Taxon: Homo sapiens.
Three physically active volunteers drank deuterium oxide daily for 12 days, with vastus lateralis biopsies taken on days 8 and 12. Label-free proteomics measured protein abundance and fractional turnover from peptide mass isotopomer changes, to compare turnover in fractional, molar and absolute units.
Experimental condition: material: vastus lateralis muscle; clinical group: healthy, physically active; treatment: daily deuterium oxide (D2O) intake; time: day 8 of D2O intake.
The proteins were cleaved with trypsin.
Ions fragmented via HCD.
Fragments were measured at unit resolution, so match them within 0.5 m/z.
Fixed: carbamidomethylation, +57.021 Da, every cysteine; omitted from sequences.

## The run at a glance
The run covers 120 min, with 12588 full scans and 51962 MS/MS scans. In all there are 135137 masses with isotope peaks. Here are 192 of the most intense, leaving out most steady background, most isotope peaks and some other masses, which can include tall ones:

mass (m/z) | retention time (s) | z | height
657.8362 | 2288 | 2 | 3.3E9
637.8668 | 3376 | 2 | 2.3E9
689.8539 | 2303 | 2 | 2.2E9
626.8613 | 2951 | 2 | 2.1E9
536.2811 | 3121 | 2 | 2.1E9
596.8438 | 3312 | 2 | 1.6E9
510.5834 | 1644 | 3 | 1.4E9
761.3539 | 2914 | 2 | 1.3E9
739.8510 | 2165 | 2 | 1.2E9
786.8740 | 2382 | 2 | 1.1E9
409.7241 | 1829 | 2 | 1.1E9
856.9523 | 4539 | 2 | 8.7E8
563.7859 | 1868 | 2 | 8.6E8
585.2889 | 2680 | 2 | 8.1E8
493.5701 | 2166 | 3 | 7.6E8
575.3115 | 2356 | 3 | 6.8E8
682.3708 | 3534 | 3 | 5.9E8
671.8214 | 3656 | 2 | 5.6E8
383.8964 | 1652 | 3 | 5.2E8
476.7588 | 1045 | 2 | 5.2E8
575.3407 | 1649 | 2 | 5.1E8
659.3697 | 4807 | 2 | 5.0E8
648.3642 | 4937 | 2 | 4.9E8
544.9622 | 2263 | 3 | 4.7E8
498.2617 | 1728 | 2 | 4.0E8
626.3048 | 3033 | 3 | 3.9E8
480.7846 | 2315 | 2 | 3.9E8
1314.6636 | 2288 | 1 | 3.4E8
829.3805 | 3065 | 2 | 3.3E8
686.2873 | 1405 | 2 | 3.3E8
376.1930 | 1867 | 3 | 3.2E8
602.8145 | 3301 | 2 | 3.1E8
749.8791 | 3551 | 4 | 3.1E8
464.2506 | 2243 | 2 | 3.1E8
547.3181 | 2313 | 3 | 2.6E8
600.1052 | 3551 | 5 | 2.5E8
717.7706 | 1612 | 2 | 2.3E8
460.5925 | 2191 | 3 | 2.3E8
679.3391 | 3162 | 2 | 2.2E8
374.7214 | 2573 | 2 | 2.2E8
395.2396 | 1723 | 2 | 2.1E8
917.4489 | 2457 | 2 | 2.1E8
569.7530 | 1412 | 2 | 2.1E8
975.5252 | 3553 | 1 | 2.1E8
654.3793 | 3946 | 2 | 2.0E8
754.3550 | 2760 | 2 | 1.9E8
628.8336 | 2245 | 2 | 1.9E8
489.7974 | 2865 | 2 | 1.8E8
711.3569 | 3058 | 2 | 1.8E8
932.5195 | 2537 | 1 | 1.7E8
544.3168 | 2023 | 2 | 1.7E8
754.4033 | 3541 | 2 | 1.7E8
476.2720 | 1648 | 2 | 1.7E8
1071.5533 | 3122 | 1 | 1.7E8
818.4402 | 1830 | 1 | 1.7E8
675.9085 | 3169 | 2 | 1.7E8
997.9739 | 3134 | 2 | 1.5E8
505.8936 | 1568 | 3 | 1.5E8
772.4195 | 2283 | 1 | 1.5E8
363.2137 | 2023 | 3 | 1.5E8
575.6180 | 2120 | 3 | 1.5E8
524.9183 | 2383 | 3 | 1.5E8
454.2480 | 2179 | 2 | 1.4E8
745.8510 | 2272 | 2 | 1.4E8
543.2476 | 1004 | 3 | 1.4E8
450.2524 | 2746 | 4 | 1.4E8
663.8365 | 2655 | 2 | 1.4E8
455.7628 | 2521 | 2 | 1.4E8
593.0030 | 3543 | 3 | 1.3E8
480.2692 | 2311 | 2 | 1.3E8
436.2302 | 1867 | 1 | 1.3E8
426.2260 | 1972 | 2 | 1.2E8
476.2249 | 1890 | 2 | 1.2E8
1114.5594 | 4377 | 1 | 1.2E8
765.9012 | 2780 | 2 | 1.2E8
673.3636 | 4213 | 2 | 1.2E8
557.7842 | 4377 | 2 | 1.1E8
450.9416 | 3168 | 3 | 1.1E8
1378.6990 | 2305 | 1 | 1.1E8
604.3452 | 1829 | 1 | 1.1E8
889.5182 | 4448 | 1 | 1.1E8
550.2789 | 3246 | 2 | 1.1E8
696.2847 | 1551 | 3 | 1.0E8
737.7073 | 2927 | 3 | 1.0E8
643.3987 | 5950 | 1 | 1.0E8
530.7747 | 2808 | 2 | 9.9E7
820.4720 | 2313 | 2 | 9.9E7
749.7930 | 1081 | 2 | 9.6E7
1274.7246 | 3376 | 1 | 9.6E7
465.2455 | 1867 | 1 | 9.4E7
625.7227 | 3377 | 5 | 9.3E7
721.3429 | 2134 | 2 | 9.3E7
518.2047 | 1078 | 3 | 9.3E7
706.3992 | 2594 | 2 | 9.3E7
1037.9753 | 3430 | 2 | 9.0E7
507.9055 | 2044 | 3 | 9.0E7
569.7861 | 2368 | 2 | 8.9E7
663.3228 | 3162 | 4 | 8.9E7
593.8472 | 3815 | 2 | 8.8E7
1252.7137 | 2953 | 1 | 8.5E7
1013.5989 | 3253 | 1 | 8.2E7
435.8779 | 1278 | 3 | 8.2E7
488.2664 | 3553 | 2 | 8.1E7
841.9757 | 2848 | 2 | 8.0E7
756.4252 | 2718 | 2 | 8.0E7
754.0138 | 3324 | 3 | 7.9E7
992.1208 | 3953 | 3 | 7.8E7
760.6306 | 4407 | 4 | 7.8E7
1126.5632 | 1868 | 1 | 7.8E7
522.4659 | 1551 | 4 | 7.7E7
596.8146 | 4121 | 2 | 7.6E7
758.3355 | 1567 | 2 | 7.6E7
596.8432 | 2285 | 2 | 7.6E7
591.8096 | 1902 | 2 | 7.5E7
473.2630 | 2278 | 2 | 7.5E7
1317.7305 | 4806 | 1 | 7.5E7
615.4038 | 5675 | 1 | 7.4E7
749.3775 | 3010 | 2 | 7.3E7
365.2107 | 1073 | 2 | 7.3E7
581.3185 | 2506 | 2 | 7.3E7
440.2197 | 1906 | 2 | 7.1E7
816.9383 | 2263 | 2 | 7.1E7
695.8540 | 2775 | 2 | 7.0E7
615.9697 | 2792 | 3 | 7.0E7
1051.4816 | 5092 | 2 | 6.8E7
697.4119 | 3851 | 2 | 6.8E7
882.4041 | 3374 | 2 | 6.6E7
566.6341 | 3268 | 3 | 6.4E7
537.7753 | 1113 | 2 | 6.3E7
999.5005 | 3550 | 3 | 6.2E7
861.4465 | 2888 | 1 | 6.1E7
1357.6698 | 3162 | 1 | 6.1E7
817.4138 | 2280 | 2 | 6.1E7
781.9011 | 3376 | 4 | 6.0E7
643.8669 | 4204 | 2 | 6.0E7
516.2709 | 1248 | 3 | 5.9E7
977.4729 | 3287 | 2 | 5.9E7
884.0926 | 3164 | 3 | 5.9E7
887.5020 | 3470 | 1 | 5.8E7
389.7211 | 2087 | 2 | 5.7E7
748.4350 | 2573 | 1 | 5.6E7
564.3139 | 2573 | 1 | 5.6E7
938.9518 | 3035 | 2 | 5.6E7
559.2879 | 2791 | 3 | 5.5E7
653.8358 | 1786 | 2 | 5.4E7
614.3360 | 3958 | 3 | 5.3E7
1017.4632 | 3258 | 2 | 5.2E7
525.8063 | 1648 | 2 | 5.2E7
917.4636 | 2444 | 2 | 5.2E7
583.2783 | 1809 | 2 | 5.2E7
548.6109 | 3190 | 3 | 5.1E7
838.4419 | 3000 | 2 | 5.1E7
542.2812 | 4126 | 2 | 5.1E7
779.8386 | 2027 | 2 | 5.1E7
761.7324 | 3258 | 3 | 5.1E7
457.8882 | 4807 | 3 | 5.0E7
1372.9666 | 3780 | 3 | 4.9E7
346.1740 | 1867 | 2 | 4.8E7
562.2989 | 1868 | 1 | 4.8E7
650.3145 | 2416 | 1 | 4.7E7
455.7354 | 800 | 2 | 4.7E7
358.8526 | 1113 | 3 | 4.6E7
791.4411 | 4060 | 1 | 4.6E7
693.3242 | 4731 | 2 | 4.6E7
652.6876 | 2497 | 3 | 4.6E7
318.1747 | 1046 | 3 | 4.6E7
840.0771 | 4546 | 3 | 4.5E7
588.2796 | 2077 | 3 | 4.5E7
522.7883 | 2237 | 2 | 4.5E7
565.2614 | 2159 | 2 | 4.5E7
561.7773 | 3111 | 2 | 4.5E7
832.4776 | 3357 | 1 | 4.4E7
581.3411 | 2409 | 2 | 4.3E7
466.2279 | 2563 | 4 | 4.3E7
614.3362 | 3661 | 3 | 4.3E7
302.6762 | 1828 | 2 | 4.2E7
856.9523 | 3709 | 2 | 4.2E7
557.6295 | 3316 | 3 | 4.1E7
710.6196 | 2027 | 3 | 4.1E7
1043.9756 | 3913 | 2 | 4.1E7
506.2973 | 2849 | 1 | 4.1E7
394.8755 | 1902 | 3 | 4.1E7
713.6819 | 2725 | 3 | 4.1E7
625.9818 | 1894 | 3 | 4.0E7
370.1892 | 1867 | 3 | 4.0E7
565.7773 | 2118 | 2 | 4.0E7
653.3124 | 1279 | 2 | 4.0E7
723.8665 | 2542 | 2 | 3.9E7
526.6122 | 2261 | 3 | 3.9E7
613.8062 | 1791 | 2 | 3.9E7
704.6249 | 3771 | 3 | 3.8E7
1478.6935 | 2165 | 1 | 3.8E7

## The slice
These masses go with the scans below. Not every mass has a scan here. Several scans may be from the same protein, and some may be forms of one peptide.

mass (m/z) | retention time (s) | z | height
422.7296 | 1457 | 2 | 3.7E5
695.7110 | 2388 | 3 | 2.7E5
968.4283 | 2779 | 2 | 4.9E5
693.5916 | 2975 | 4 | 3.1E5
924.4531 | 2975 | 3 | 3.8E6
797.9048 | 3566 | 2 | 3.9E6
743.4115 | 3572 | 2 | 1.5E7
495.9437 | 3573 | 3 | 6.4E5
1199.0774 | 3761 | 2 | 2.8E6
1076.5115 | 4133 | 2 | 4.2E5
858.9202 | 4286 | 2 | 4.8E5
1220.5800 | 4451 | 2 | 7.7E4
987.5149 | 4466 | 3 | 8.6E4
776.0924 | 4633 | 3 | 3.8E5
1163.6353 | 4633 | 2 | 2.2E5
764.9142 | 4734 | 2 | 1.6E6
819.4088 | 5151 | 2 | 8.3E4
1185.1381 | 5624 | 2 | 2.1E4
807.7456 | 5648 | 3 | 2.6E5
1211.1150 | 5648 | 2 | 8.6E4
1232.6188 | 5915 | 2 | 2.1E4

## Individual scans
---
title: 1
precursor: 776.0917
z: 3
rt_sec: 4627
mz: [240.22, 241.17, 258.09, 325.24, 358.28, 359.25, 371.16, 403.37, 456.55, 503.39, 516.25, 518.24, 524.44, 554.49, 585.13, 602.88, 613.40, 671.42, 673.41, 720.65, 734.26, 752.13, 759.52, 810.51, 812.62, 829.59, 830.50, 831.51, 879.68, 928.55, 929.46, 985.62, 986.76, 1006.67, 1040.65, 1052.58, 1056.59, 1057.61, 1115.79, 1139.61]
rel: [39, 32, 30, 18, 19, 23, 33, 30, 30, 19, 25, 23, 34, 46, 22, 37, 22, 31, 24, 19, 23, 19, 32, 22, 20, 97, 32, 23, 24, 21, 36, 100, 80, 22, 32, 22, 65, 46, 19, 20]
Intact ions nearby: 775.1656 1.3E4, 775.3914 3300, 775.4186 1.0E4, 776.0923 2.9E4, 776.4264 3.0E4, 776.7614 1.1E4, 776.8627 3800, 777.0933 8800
Fragment ions:
y3 +LDR 403.37
y4 +L 516.25
y7 +ANQ 829.59
y8 +V 928.55
y9 +G 985.62
y10 +A 1056.59
y11^2+ +L 585.13
b3 +GTV 258.09
b4 +L 371.16
b13^2+ 671.42
b3-H2O 240.22
b10-H2O 1052.58
b11-H2O 1139.61
y7 isotope 830.50
y9 isotope 986.76
y10 isotope 1057.61
Candidate: GTVLLDLQETSLAGVANQLLDR
Est. probability: 90%
Protein: Band 3 anion transport protein (SLC4A1, P02730)

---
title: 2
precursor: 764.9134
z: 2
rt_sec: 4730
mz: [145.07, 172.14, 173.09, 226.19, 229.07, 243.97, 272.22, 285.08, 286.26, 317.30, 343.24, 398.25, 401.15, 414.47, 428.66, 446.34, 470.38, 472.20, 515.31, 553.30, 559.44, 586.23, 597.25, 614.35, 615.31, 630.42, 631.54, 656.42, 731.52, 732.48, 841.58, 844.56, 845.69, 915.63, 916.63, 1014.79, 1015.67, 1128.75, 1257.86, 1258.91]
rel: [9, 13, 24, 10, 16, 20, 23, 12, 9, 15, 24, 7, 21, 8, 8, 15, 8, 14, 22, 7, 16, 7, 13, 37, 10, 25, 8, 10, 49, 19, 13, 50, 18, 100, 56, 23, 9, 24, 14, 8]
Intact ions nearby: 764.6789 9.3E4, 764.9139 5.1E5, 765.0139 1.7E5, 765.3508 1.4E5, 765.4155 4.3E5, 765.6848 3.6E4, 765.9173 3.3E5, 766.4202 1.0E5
Fragment ions:
y3 +GLK 317.30
y4 +E 446.34
y5 +L 559.44
y6 +A 630.42
y7 +T 731.52
y8 +I 844.56
y9 +A 915.63
y10 +V 1014.79
y11 +N 1128.75
y12 +E 1257.86
b1 +(+43.01)-E 173.09
b2 +V 272.22
b3 +E 401.15
b4 +N 515.31
b5 +V 614.35
b5-NH3 597.25
a1 145.07
a5 586.23
b5 isotope 615.31
y6 isotope 631.54
y7 isotope 732.48
y8 isotope 845.69
y9 isotope 916.63
y10 isotope 1015.67
y12 isotope 1258.91
Candidate: (+43.01)-EVENVAITALEGLK
Est. probability: 90%
Protein: Creatine kinase S-type, mitochondrial (CKMT2, P17540)

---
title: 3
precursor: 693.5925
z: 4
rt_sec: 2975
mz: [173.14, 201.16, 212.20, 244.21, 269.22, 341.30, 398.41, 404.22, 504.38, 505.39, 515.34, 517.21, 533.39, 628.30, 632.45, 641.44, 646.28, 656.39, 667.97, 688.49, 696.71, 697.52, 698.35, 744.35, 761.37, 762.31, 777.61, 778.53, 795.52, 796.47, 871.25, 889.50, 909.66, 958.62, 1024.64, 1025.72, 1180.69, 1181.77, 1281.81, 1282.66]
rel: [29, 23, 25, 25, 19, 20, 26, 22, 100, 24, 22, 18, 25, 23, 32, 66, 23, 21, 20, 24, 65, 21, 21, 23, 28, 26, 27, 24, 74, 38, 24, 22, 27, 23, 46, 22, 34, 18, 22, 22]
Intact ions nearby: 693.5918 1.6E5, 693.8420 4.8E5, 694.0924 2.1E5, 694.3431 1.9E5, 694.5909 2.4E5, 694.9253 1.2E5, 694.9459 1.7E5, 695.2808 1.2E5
Fragment ions:
y4 504.38
y5 +H 641.44
y7 +PG 795.52
y7^2+ 398.41
y8 +N 909.66
y9 +D 1024.64
y11 +GV 1180.69
y12 +T 1281.81
b2 +VT 201.16
b6 632.45
a2 173.14
y4 isotope 505.39
y9 isotope 1025.72
y11 isotope 1181.77
y12 isotope 1282.66
Candidate: VTPNGYTLDQCIQTGVDNPGHPFIK
Est. probability: 90%
Protein: Creatine kinase S-type, mitochondrial (CKMT2, P17540)

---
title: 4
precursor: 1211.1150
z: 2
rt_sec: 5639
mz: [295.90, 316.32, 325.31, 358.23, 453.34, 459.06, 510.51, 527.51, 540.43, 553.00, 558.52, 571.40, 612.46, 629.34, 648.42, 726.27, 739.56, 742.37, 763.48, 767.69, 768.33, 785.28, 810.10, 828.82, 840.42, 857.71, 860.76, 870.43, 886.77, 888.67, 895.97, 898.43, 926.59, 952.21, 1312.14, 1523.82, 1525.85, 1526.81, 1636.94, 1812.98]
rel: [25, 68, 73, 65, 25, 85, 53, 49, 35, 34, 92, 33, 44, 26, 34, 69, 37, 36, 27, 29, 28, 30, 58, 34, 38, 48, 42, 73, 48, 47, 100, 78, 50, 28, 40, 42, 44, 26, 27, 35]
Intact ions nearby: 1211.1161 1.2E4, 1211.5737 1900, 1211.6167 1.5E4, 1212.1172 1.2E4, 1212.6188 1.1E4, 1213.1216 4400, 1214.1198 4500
Fragment ions:
y6 763.48
y7 +Y 926.59
y13 1523.82
y14 +I 1636.94
b3 +SEV 316.32
b5 +EL 558.52
b7 +VQ 785.28
b8 +I 898.43
b5-H2O 540.43
b7-H2O 767.69
b7-NH3 768.33
a6 629.34
Candidate: SEVELVQIVIDGVNYLVDCEK
Est. probability: 90%
Protein: Creatine kinase S-type, mitochondrial (CKMT2, P17540)

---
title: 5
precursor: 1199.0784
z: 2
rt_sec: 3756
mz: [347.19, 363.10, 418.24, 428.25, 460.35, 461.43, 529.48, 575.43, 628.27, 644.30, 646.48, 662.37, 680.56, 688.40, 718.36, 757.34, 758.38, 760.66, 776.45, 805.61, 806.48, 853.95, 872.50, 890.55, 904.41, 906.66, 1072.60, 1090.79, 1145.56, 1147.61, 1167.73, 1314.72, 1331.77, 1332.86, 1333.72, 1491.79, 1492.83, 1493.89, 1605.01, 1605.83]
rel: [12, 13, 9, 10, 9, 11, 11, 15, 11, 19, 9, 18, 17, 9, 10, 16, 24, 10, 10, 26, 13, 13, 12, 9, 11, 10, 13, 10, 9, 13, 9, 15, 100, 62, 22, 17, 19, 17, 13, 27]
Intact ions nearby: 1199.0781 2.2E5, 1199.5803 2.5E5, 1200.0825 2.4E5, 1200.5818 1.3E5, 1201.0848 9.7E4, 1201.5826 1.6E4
Fragment ions:
y3 +SLK 347.19
y4 +L 460.35
y6 +EE 718.36
y7 +S 805.61
y8 +V 904.41
y10 +GE 1090.79
y11 +G 1147.61
y13 +PS 1331.77
y14 +C 1491.79
y15 +L 1605.01
b6 680.56
b8 +LL 906.66
y10-H2O 1072.60
y13-NH3 1314.72
b4-H2O 461.43
b5-H2O 575.43
b6-H2O 662.37
b7-NH3 776.45
b10-H2O 1145.56
y7 isotope 806.48
y13 isotope 1332.86
y14 isotope 1492.83
Candidate: ETTFNSLLCPSGGEVSEELSLK
Est. probability: 99%
Protein: Alpha-2-macroglobulin (A2M, P01023)

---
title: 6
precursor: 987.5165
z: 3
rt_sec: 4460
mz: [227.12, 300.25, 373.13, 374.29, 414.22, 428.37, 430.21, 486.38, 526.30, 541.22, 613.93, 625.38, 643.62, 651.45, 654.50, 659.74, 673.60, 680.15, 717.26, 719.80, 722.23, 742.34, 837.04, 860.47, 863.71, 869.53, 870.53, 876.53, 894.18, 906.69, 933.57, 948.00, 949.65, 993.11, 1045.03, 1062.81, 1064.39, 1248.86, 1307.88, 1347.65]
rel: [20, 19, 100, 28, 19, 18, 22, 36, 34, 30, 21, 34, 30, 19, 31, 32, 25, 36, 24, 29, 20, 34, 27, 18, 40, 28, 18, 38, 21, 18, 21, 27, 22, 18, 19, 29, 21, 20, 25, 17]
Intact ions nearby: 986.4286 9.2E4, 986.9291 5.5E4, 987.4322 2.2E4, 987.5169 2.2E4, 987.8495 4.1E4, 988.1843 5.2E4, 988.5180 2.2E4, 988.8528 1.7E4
Fragment ions: no ion series assigned
Candidate: no peptide assigned

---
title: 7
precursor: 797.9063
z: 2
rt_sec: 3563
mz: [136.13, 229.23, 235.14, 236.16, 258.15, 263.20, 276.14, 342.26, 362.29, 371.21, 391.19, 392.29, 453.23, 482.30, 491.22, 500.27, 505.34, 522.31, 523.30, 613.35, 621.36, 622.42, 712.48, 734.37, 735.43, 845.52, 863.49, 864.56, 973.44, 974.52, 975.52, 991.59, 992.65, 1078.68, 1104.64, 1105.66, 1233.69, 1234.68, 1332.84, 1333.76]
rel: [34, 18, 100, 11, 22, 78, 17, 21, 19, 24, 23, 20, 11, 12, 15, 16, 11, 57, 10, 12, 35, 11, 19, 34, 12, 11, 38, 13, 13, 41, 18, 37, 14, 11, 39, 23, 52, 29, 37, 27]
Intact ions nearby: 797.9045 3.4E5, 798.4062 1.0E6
Fragment ions:
y2 +EK 276.14
y3 +D 391.19
y4 +M 522.31
y5 +V 621.36
y6 +L 734.37
y7 +E 863.49
y8 +Q 991.59
y9 +L 1104.64
y10 +E 1233.69
y11 +V 1332.84
b2 +VY 263.20
b3 +V 362.29
b4 +E 491.22
b8 974.52
y2-H2O 258.15
y4-NH3 505.34
y7-H2O 845.52
y8-H2O 973.44
a2 235.14
Imm-Y 136.13
y4 isotope 523.30
y5 isotope 622.42
y6 isotope 735.43
y7 isotope 864.56
b8 isotope 975.52
y8 isotope 992.65
y9 isotope 1105.66
y10 isotope 1234.68
y11 isotope 1333.76
Candidate: VYVELQELVMDEK
Est. probability: 99%
Protein: Band 3 anion transport protein (SLC4A1, P02730)

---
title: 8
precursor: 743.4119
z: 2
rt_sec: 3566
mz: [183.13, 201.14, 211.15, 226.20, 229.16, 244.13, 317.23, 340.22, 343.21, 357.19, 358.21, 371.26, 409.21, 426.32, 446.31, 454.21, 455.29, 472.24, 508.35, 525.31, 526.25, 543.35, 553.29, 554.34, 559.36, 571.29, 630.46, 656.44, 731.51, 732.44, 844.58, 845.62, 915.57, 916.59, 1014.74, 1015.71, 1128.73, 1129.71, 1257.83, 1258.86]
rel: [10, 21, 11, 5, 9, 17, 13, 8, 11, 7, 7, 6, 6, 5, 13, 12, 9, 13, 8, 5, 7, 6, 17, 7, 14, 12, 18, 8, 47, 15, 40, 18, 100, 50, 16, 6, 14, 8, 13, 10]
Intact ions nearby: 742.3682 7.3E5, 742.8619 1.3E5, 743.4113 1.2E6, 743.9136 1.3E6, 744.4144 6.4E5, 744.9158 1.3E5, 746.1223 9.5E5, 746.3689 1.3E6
Compared with scan 2, this peptide measures about 43.00 Da lighter. Recurring here: scan 2's y5, y6, y7, y8, y9, y10, y11 and y12. Shifted by that mass: scan 2's b2 to 229.16, b3 to 358.21, b4 to 472.24, b5 to 571.29.
Fragment ions:
y3 +GLK 317.23
y4 +E 446.31
y5 +L 559.36
y6 +A 630.46
y7 +T 731.51
y8 +I 844.58
y9 +A 915.57
y10 +V 1014.74
y11 +N 1128.73
y12 +E 1257.83
b2 +EV 229.16
b3 +E 358.21
b4 +N 472.24
b5 +V 571.29
y7-H2O^2+ 357.19
b2-H2O 211.15
b3-H2O 340.22
b4-H2O 454.21
b5-H2O 553.29
a2 201.14
a5 543.35
y7 isotope 732.44
y8 isotope 845.62
y9 isotope 916.59
y10 isotope 1015.71
y11 isotope 1129.71
y12 isotope 1258.86
Candidate: EVENVAITALEGLK
Est. probability: 99%
Protein: Creatine kinase S-type, mitochondrial (CKMT2, P17540)

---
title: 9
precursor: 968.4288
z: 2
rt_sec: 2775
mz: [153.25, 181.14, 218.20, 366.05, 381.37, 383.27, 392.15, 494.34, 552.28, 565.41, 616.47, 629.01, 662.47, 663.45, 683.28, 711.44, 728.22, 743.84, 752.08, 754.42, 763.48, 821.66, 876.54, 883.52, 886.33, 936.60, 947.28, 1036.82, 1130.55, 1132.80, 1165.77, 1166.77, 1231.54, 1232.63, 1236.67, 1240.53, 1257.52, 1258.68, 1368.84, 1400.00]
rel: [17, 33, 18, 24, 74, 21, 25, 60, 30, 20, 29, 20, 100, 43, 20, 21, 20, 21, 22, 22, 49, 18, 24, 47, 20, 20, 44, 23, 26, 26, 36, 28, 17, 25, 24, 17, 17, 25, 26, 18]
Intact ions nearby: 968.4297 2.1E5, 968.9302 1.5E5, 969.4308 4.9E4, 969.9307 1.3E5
Fragment ions:
y2 +AK 218.20
y3 +Y 381.37
y4 +I 494.34
y5 +A 565.41
y6 +P 662.47
y7 +T 763.48
y8 +L 876.54
y10 +EC 1165.77
y11 +A 1236.67
y14^2+ +NCM 821.66
b1 +(+43.01)-H 181.14
b3-NH3 392.15
b4-NH3 552.28
b5-NH3 683.28
b6-NH3 754.42
b10-NH3 1257.52
a1 153.25
y6 isotope 663.45
y10 isotope 1166.77
Candidate: (+43.01)-HNNCMAECLTPAIYAK
Est. probability: 75%
Not ruled out: another sequence or form 25%
Protein: Creatine kinase S-type, mitochondrial (CKMT2, P17540), if the peptide is right

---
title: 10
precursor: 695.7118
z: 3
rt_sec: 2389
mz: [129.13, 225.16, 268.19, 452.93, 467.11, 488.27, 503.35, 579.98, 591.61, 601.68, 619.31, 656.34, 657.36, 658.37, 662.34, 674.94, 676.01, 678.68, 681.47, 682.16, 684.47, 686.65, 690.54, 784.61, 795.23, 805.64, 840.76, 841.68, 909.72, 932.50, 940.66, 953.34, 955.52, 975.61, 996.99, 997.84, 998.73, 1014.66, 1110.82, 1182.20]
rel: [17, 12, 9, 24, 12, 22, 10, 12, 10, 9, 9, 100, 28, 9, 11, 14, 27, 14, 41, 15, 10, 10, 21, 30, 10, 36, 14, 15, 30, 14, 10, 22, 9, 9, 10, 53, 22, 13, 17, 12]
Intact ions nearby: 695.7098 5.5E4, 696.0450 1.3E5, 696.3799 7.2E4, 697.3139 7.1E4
Fragment ions:
y7 784.61
y9 +GV 940.66
y10 +G 997.84
y11 +L 1110.82
y12^2+ +A 591.61
y16^2+ 805.64
y18^2+ +HA 909.72
y19^2+ +S 953.34
b2 +(+43.01)-HS 268.19
b6 662.34
b8^2+ +LE 452.93
b9 +A 975.61
y4 or b9^2+ 488.27
y6 or y13^2+ 656.34
y10 isotope 998.73
Candidate: (+43.01)-HSHAGELEALGGVKPAVLTR
Est. probability: 45%
Not ruled out: another sequence or form 55%
Protein: Band 3 anion transport protein (SLC4A1, P02730), if the peptide is right

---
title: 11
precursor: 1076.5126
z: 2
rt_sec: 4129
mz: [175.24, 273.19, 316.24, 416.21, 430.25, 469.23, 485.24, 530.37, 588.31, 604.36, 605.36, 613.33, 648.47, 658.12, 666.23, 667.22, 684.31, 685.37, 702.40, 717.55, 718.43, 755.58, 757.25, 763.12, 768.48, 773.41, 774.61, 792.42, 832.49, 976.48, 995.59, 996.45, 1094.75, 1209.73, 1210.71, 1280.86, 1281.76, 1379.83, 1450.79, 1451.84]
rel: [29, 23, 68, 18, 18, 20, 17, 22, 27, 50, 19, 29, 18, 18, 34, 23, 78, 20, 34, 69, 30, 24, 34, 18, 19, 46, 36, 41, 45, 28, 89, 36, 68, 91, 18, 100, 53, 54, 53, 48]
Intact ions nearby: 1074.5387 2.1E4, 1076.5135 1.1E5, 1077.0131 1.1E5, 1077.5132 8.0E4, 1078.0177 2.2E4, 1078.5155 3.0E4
Fragment ions:
y1 +R 175.24
y5 604.36
y6 +I 717.55
y7 +D 832.49
y8 +Y 995.59
y9 +V 1094.75
y10 +D 1209.73
y11 +A 1280.86
y12 +V 1379.83
y13 +A 1450.79
b4 316.24
b6 +VD 530.37
b8 +TA 702.40
b9 +A 773.41
y2-NH3 273.19
b7-H2O 613.33
b8-H2O 684.31
b9-H2O 755.58
y5 isotope 605.36
b8-H2O isotope 685.37
y6 isotope 718.43
y8 isotope 996.45
y10 isotope 1210.71
y11 isotope 1281.76
y13 isotope 1451.84
Candidate: (+43.01)-GTGGVDTAAVADVYDISNIDR
Est. probability: 45%
Not ruled out: another sequence or form 55%
Protein: Creatine kinase S-type, mitochondrial (CKMT2, P17540), if the peptide is right

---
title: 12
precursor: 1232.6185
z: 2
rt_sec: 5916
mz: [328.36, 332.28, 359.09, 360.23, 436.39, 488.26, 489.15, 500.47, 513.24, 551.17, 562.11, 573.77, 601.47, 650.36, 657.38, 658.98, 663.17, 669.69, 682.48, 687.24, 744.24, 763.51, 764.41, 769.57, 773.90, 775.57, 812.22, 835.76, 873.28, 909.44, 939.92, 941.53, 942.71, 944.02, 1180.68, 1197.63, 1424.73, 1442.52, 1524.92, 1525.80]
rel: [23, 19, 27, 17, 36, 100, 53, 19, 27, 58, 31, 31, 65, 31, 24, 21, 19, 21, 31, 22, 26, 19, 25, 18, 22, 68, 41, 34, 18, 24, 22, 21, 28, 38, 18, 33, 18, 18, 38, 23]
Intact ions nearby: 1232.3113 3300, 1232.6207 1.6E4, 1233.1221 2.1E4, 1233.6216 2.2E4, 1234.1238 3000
Fragment ions:
y3 +CEK 436.39
y4 +D 551.17
y5 +V 650.36
y6 +L 763.51
b3 +(+43.01)-SEV 359.09
b4 +E 488.26
b5 +L 601.47
b8 +VQI 941.53
y7-NH3 909.44
b6-H2O 682.48
y12 or b13 1424.73
Candidate: (+43.01)-SEVELVQIVIDGVNYLVDCEK
Est. probability: 40%
Not ruled out: another sequence or form 60%
Protein: Creatine kinase S-type, mitochondrial (CKMT2, P17540), if the peptide is right

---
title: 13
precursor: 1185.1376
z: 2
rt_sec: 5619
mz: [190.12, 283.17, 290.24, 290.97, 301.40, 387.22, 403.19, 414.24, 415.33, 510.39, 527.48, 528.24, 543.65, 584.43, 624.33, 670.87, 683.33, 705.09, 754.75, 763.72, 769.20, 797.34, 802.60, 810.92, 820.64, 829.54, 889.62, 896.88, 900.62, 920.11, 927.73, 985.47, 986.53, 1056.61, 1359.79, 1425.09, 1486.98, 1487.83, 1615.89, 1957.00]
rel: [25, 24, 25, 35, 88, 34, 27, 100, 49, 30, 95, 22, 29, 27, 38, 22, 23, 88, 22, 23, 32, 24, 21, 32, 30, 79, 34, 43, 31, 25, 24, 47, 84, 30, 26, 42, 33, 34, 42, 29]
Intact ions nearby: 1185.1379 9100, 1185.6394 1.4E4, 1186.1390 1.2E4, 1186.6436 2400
Fragment ions:
y2 +DR 290.24
y3 +L 403.19
y7 829.54
y9 +GV 985.47
y10 +A 1056.61
y14 1486.98
b3 +(+43.01)-GTV 301.40
b4 +L 414.24
b5 +L 527.48
b3-H2O 283.17
b5-NH3 510.39
b6-H2O 624.33
y14 isotope 1487.83
Candidate: (+43.01)-GTVLLDLQETSLAGVANQLLDR
Est. probability: 40%
Not ruled out: another sequence or form 60%
Protein: Band 3 anion transport protein (SLC4A1, P02730), if the peptide is right

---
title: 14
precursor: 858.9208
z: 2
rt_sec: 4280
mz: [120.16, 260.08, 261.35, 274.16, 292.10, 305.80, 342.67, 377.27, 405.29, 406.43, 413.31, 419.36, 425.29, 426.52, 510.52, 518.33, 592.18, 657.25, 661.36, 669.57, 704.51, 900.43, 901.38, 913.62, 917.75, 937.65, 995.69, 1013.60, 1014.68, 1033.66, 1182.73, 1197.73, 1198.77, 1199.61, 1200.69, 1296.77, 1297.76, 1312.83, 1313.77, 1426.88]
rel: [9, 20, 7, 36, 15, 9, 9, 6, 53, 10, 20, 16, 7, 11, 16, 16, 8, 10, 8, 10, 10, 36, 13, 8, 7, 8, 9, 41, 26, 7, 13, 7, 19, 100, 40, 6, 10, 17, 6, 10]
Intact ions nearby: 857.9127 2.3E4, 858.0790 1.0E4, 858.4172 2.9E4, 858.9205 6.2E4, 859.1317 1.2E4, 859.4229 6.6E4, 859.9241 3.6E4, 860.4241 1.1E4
Fragment ions:
y3 +HTR 413.31
y5 +ED 657.25
y7 +NE 900.43
y8 +I 1013.60
y9 +W 1199.61
y10 +I 1312.83
b2 +(+43.01)-TF 292.10
b3 +L 405.29
b4 +I 518.33
b5 +W 704.51
y9-NH3 1182.73
b2-H2O 274.16
b7-H2O 913.62
a3 377.27
Imm-F 120.16
b3 isotope 406.43
y7 isotope 901.38
y8 isotope 1014.68
y9 isotope 1200.69
y10 isotope 1313.77
Candidate: (+43.01)-TFLIWINEEDHTR
Est. probability: 85%
Not ruled out: another sequence or form 15%
Protein: Creatine kinase S-type, mitochondrial (CKMT2, P17540)

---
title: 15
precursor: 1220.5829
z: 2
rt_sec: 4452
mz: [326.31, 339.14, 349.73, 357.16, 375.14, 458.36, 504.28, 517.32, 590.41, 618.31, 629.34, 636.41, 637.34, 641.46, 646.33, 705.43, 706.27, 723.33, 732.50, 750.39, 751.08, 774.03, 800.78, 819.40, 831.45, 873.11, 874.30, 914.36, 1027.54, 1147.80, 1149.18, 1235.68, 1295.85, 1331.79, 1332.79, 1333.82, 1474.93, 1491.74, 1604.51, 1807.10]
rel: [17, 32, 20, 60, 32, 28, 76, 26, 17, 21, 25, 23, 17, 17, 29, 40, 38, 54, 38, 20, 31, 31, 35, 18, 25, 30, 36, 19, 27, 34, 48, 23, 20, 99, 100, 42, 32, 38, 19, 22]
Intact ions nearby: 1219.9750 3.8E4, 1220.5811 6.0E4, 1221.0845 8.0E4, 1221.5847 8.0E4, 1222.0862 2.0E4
Fragment ions:
y11 1147.80
y13 +PS 1331.79
y14 +C 1491.74
b3 +(+43.01)-ETT 375.14
b5 +FN 636.41
b6 +S 723.33
b3-H2O 357.16
b4-H2O 504.28
b5-H2O 618.31
b7-NH3 819.40
Candidate: (+43.01)-ETTFNSLLCPSGGEVSEELSLK
Est. probability: 35%
Not ruled out: another sequence or form 65%
Protein: Alpha-2-macroglobulin (A2M, P01023), if the peptide is right

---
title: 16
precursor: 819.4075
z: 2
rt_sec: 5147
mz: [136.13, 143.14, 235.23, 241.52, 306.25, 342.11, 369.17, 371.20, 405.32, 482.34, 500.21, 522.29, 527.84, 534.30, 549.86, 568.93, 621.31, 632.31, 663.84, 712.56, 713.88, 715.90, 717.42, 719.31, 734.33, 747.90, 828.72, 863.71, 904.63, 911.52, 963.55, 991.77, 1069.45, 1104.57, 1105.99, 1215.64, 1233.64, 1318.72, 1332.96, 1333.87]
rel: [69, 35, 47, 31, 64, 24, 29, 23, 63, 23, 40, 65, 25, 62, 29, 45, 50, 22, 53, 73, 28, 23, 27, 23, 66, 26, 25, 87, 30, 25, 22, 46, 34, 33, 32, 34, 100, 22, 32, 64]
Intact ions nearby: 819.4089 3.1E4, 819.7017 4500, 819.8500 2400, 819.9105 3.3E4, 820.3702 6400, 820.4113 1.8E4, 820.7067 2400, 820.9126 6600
Against scan 7, this peptide measures about 43.00 Da heavier. Shared peaks include scan 7's y4, y5, y6, y9 and y10. Shifted by that mass: that scan's b2 to 306.25, b3 to 405.32, b4 to 534.30.
Fragment ions:
y4 522.29
y5 +V 621.31
y6 +L 734.33
y9 +LQE 1104.57
y10 +E 1233.64
b1 +(+43.01)-V 143.14
b2 +Y 306.25
b3 +V 405.32
b4 +E 534.30
b7 +LQE 904.63
y6-NH3 717.42
Imm-Y 136.13
Candidate: (+43.01)-VYVELQELVMDEK
Est. probability: 85%
Not ruled out: another sequence or form 15%
Protein: Band 3 anion transport protein (SLC4A1, P02730)

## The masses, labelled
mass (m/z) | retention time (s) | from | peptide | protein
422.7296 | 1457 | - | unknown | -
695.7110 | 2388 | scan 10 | (+43.01)-HSHAGELEALGGVKPAVLTR (only a guess) | SLC4A1, if the peptide is right
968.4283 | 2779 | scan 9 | (+43.01)-HNNCMAECLTPAIYAK (uncertain) | CKMT2, if the peptide is right
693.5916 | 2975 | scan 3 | VTPNGYTLDQCIQTGVDNPGHPFIK | CKMT2
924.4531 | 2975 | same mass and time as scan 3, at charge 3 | VTPNGYTLDQCIQTGVDNPGHPFIK | CKMT2
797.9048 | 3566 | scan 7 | VYVELQELVMDEK | SLC4A1
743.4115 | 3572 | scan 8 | EVENVAITALEGLK | CKMT2
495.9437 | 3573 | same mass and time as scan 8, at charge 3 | EVENVAITALEGLK | CKMT2
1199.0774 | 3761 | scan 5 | ETTFNSLLCPSGGEVSEELSLK | A2M
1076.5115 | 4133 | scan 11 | (+43.01)-GTGGVDTAAVADVYDISNIDR (only a guess) | CKMT2, if the peptide is right
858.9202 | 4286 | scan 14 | (+43.01)-TFLIWINEEDHTR | CKMT2
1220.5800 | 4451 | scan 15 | (+43.01)-ETTFNSLLCPSGGEVSEELSLK (only a guess) | A2M, if the peptide is right
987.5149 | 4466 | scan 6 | unknown | -
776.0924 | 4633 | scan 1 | GTVLLDLQETSLAGVANQLLDR | SLC4A1
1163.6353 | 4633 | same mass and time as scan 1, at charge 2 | GTVLLDLQETSLAGVANQLLDR | SLC4A1
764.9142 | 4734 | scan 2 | (+43.01)-EVENVAITALEGLK | CKMT2
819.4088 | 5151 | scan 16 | (+43.01)-VYVELQELVMDEK | SLC4A1
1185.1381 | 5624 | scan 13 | (+43.01)-GTVLLDLQETSLAGVANQLLDR (only a guess) | SLC4A1, if the peptide is right
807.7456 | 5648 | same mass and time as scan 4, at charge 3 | SEVELVQIVIDGVNYLVDCEK | CKMT2
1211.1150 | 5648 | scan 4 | SEVELVQIVIDGVNYLVDCEK | CKMT2
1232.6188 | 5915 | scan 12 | (+43.01)-SEVELVQIVIDGVNYLVDCEK (only a guess) | CKMT2, if the peptide is right

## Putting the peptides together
- Scans 1, 7 and 16: 2 peptides of Band 3 anion transport protein (SLC4A1, P02730). These scans cover residues 57-69 and 117-138 of its 911 residues. Scans 10 and 13 may belong here too.
- Scans 2, 3, 4, 8 and 14: 4 peptides of Creatine kinase S-type, mitochondrial (CKMT2, P17540). These scans cover residues 80-104, 187-200, 258-270 and 379-399 of its 419 residues. Scans 9, 11 and 12 may belong here too.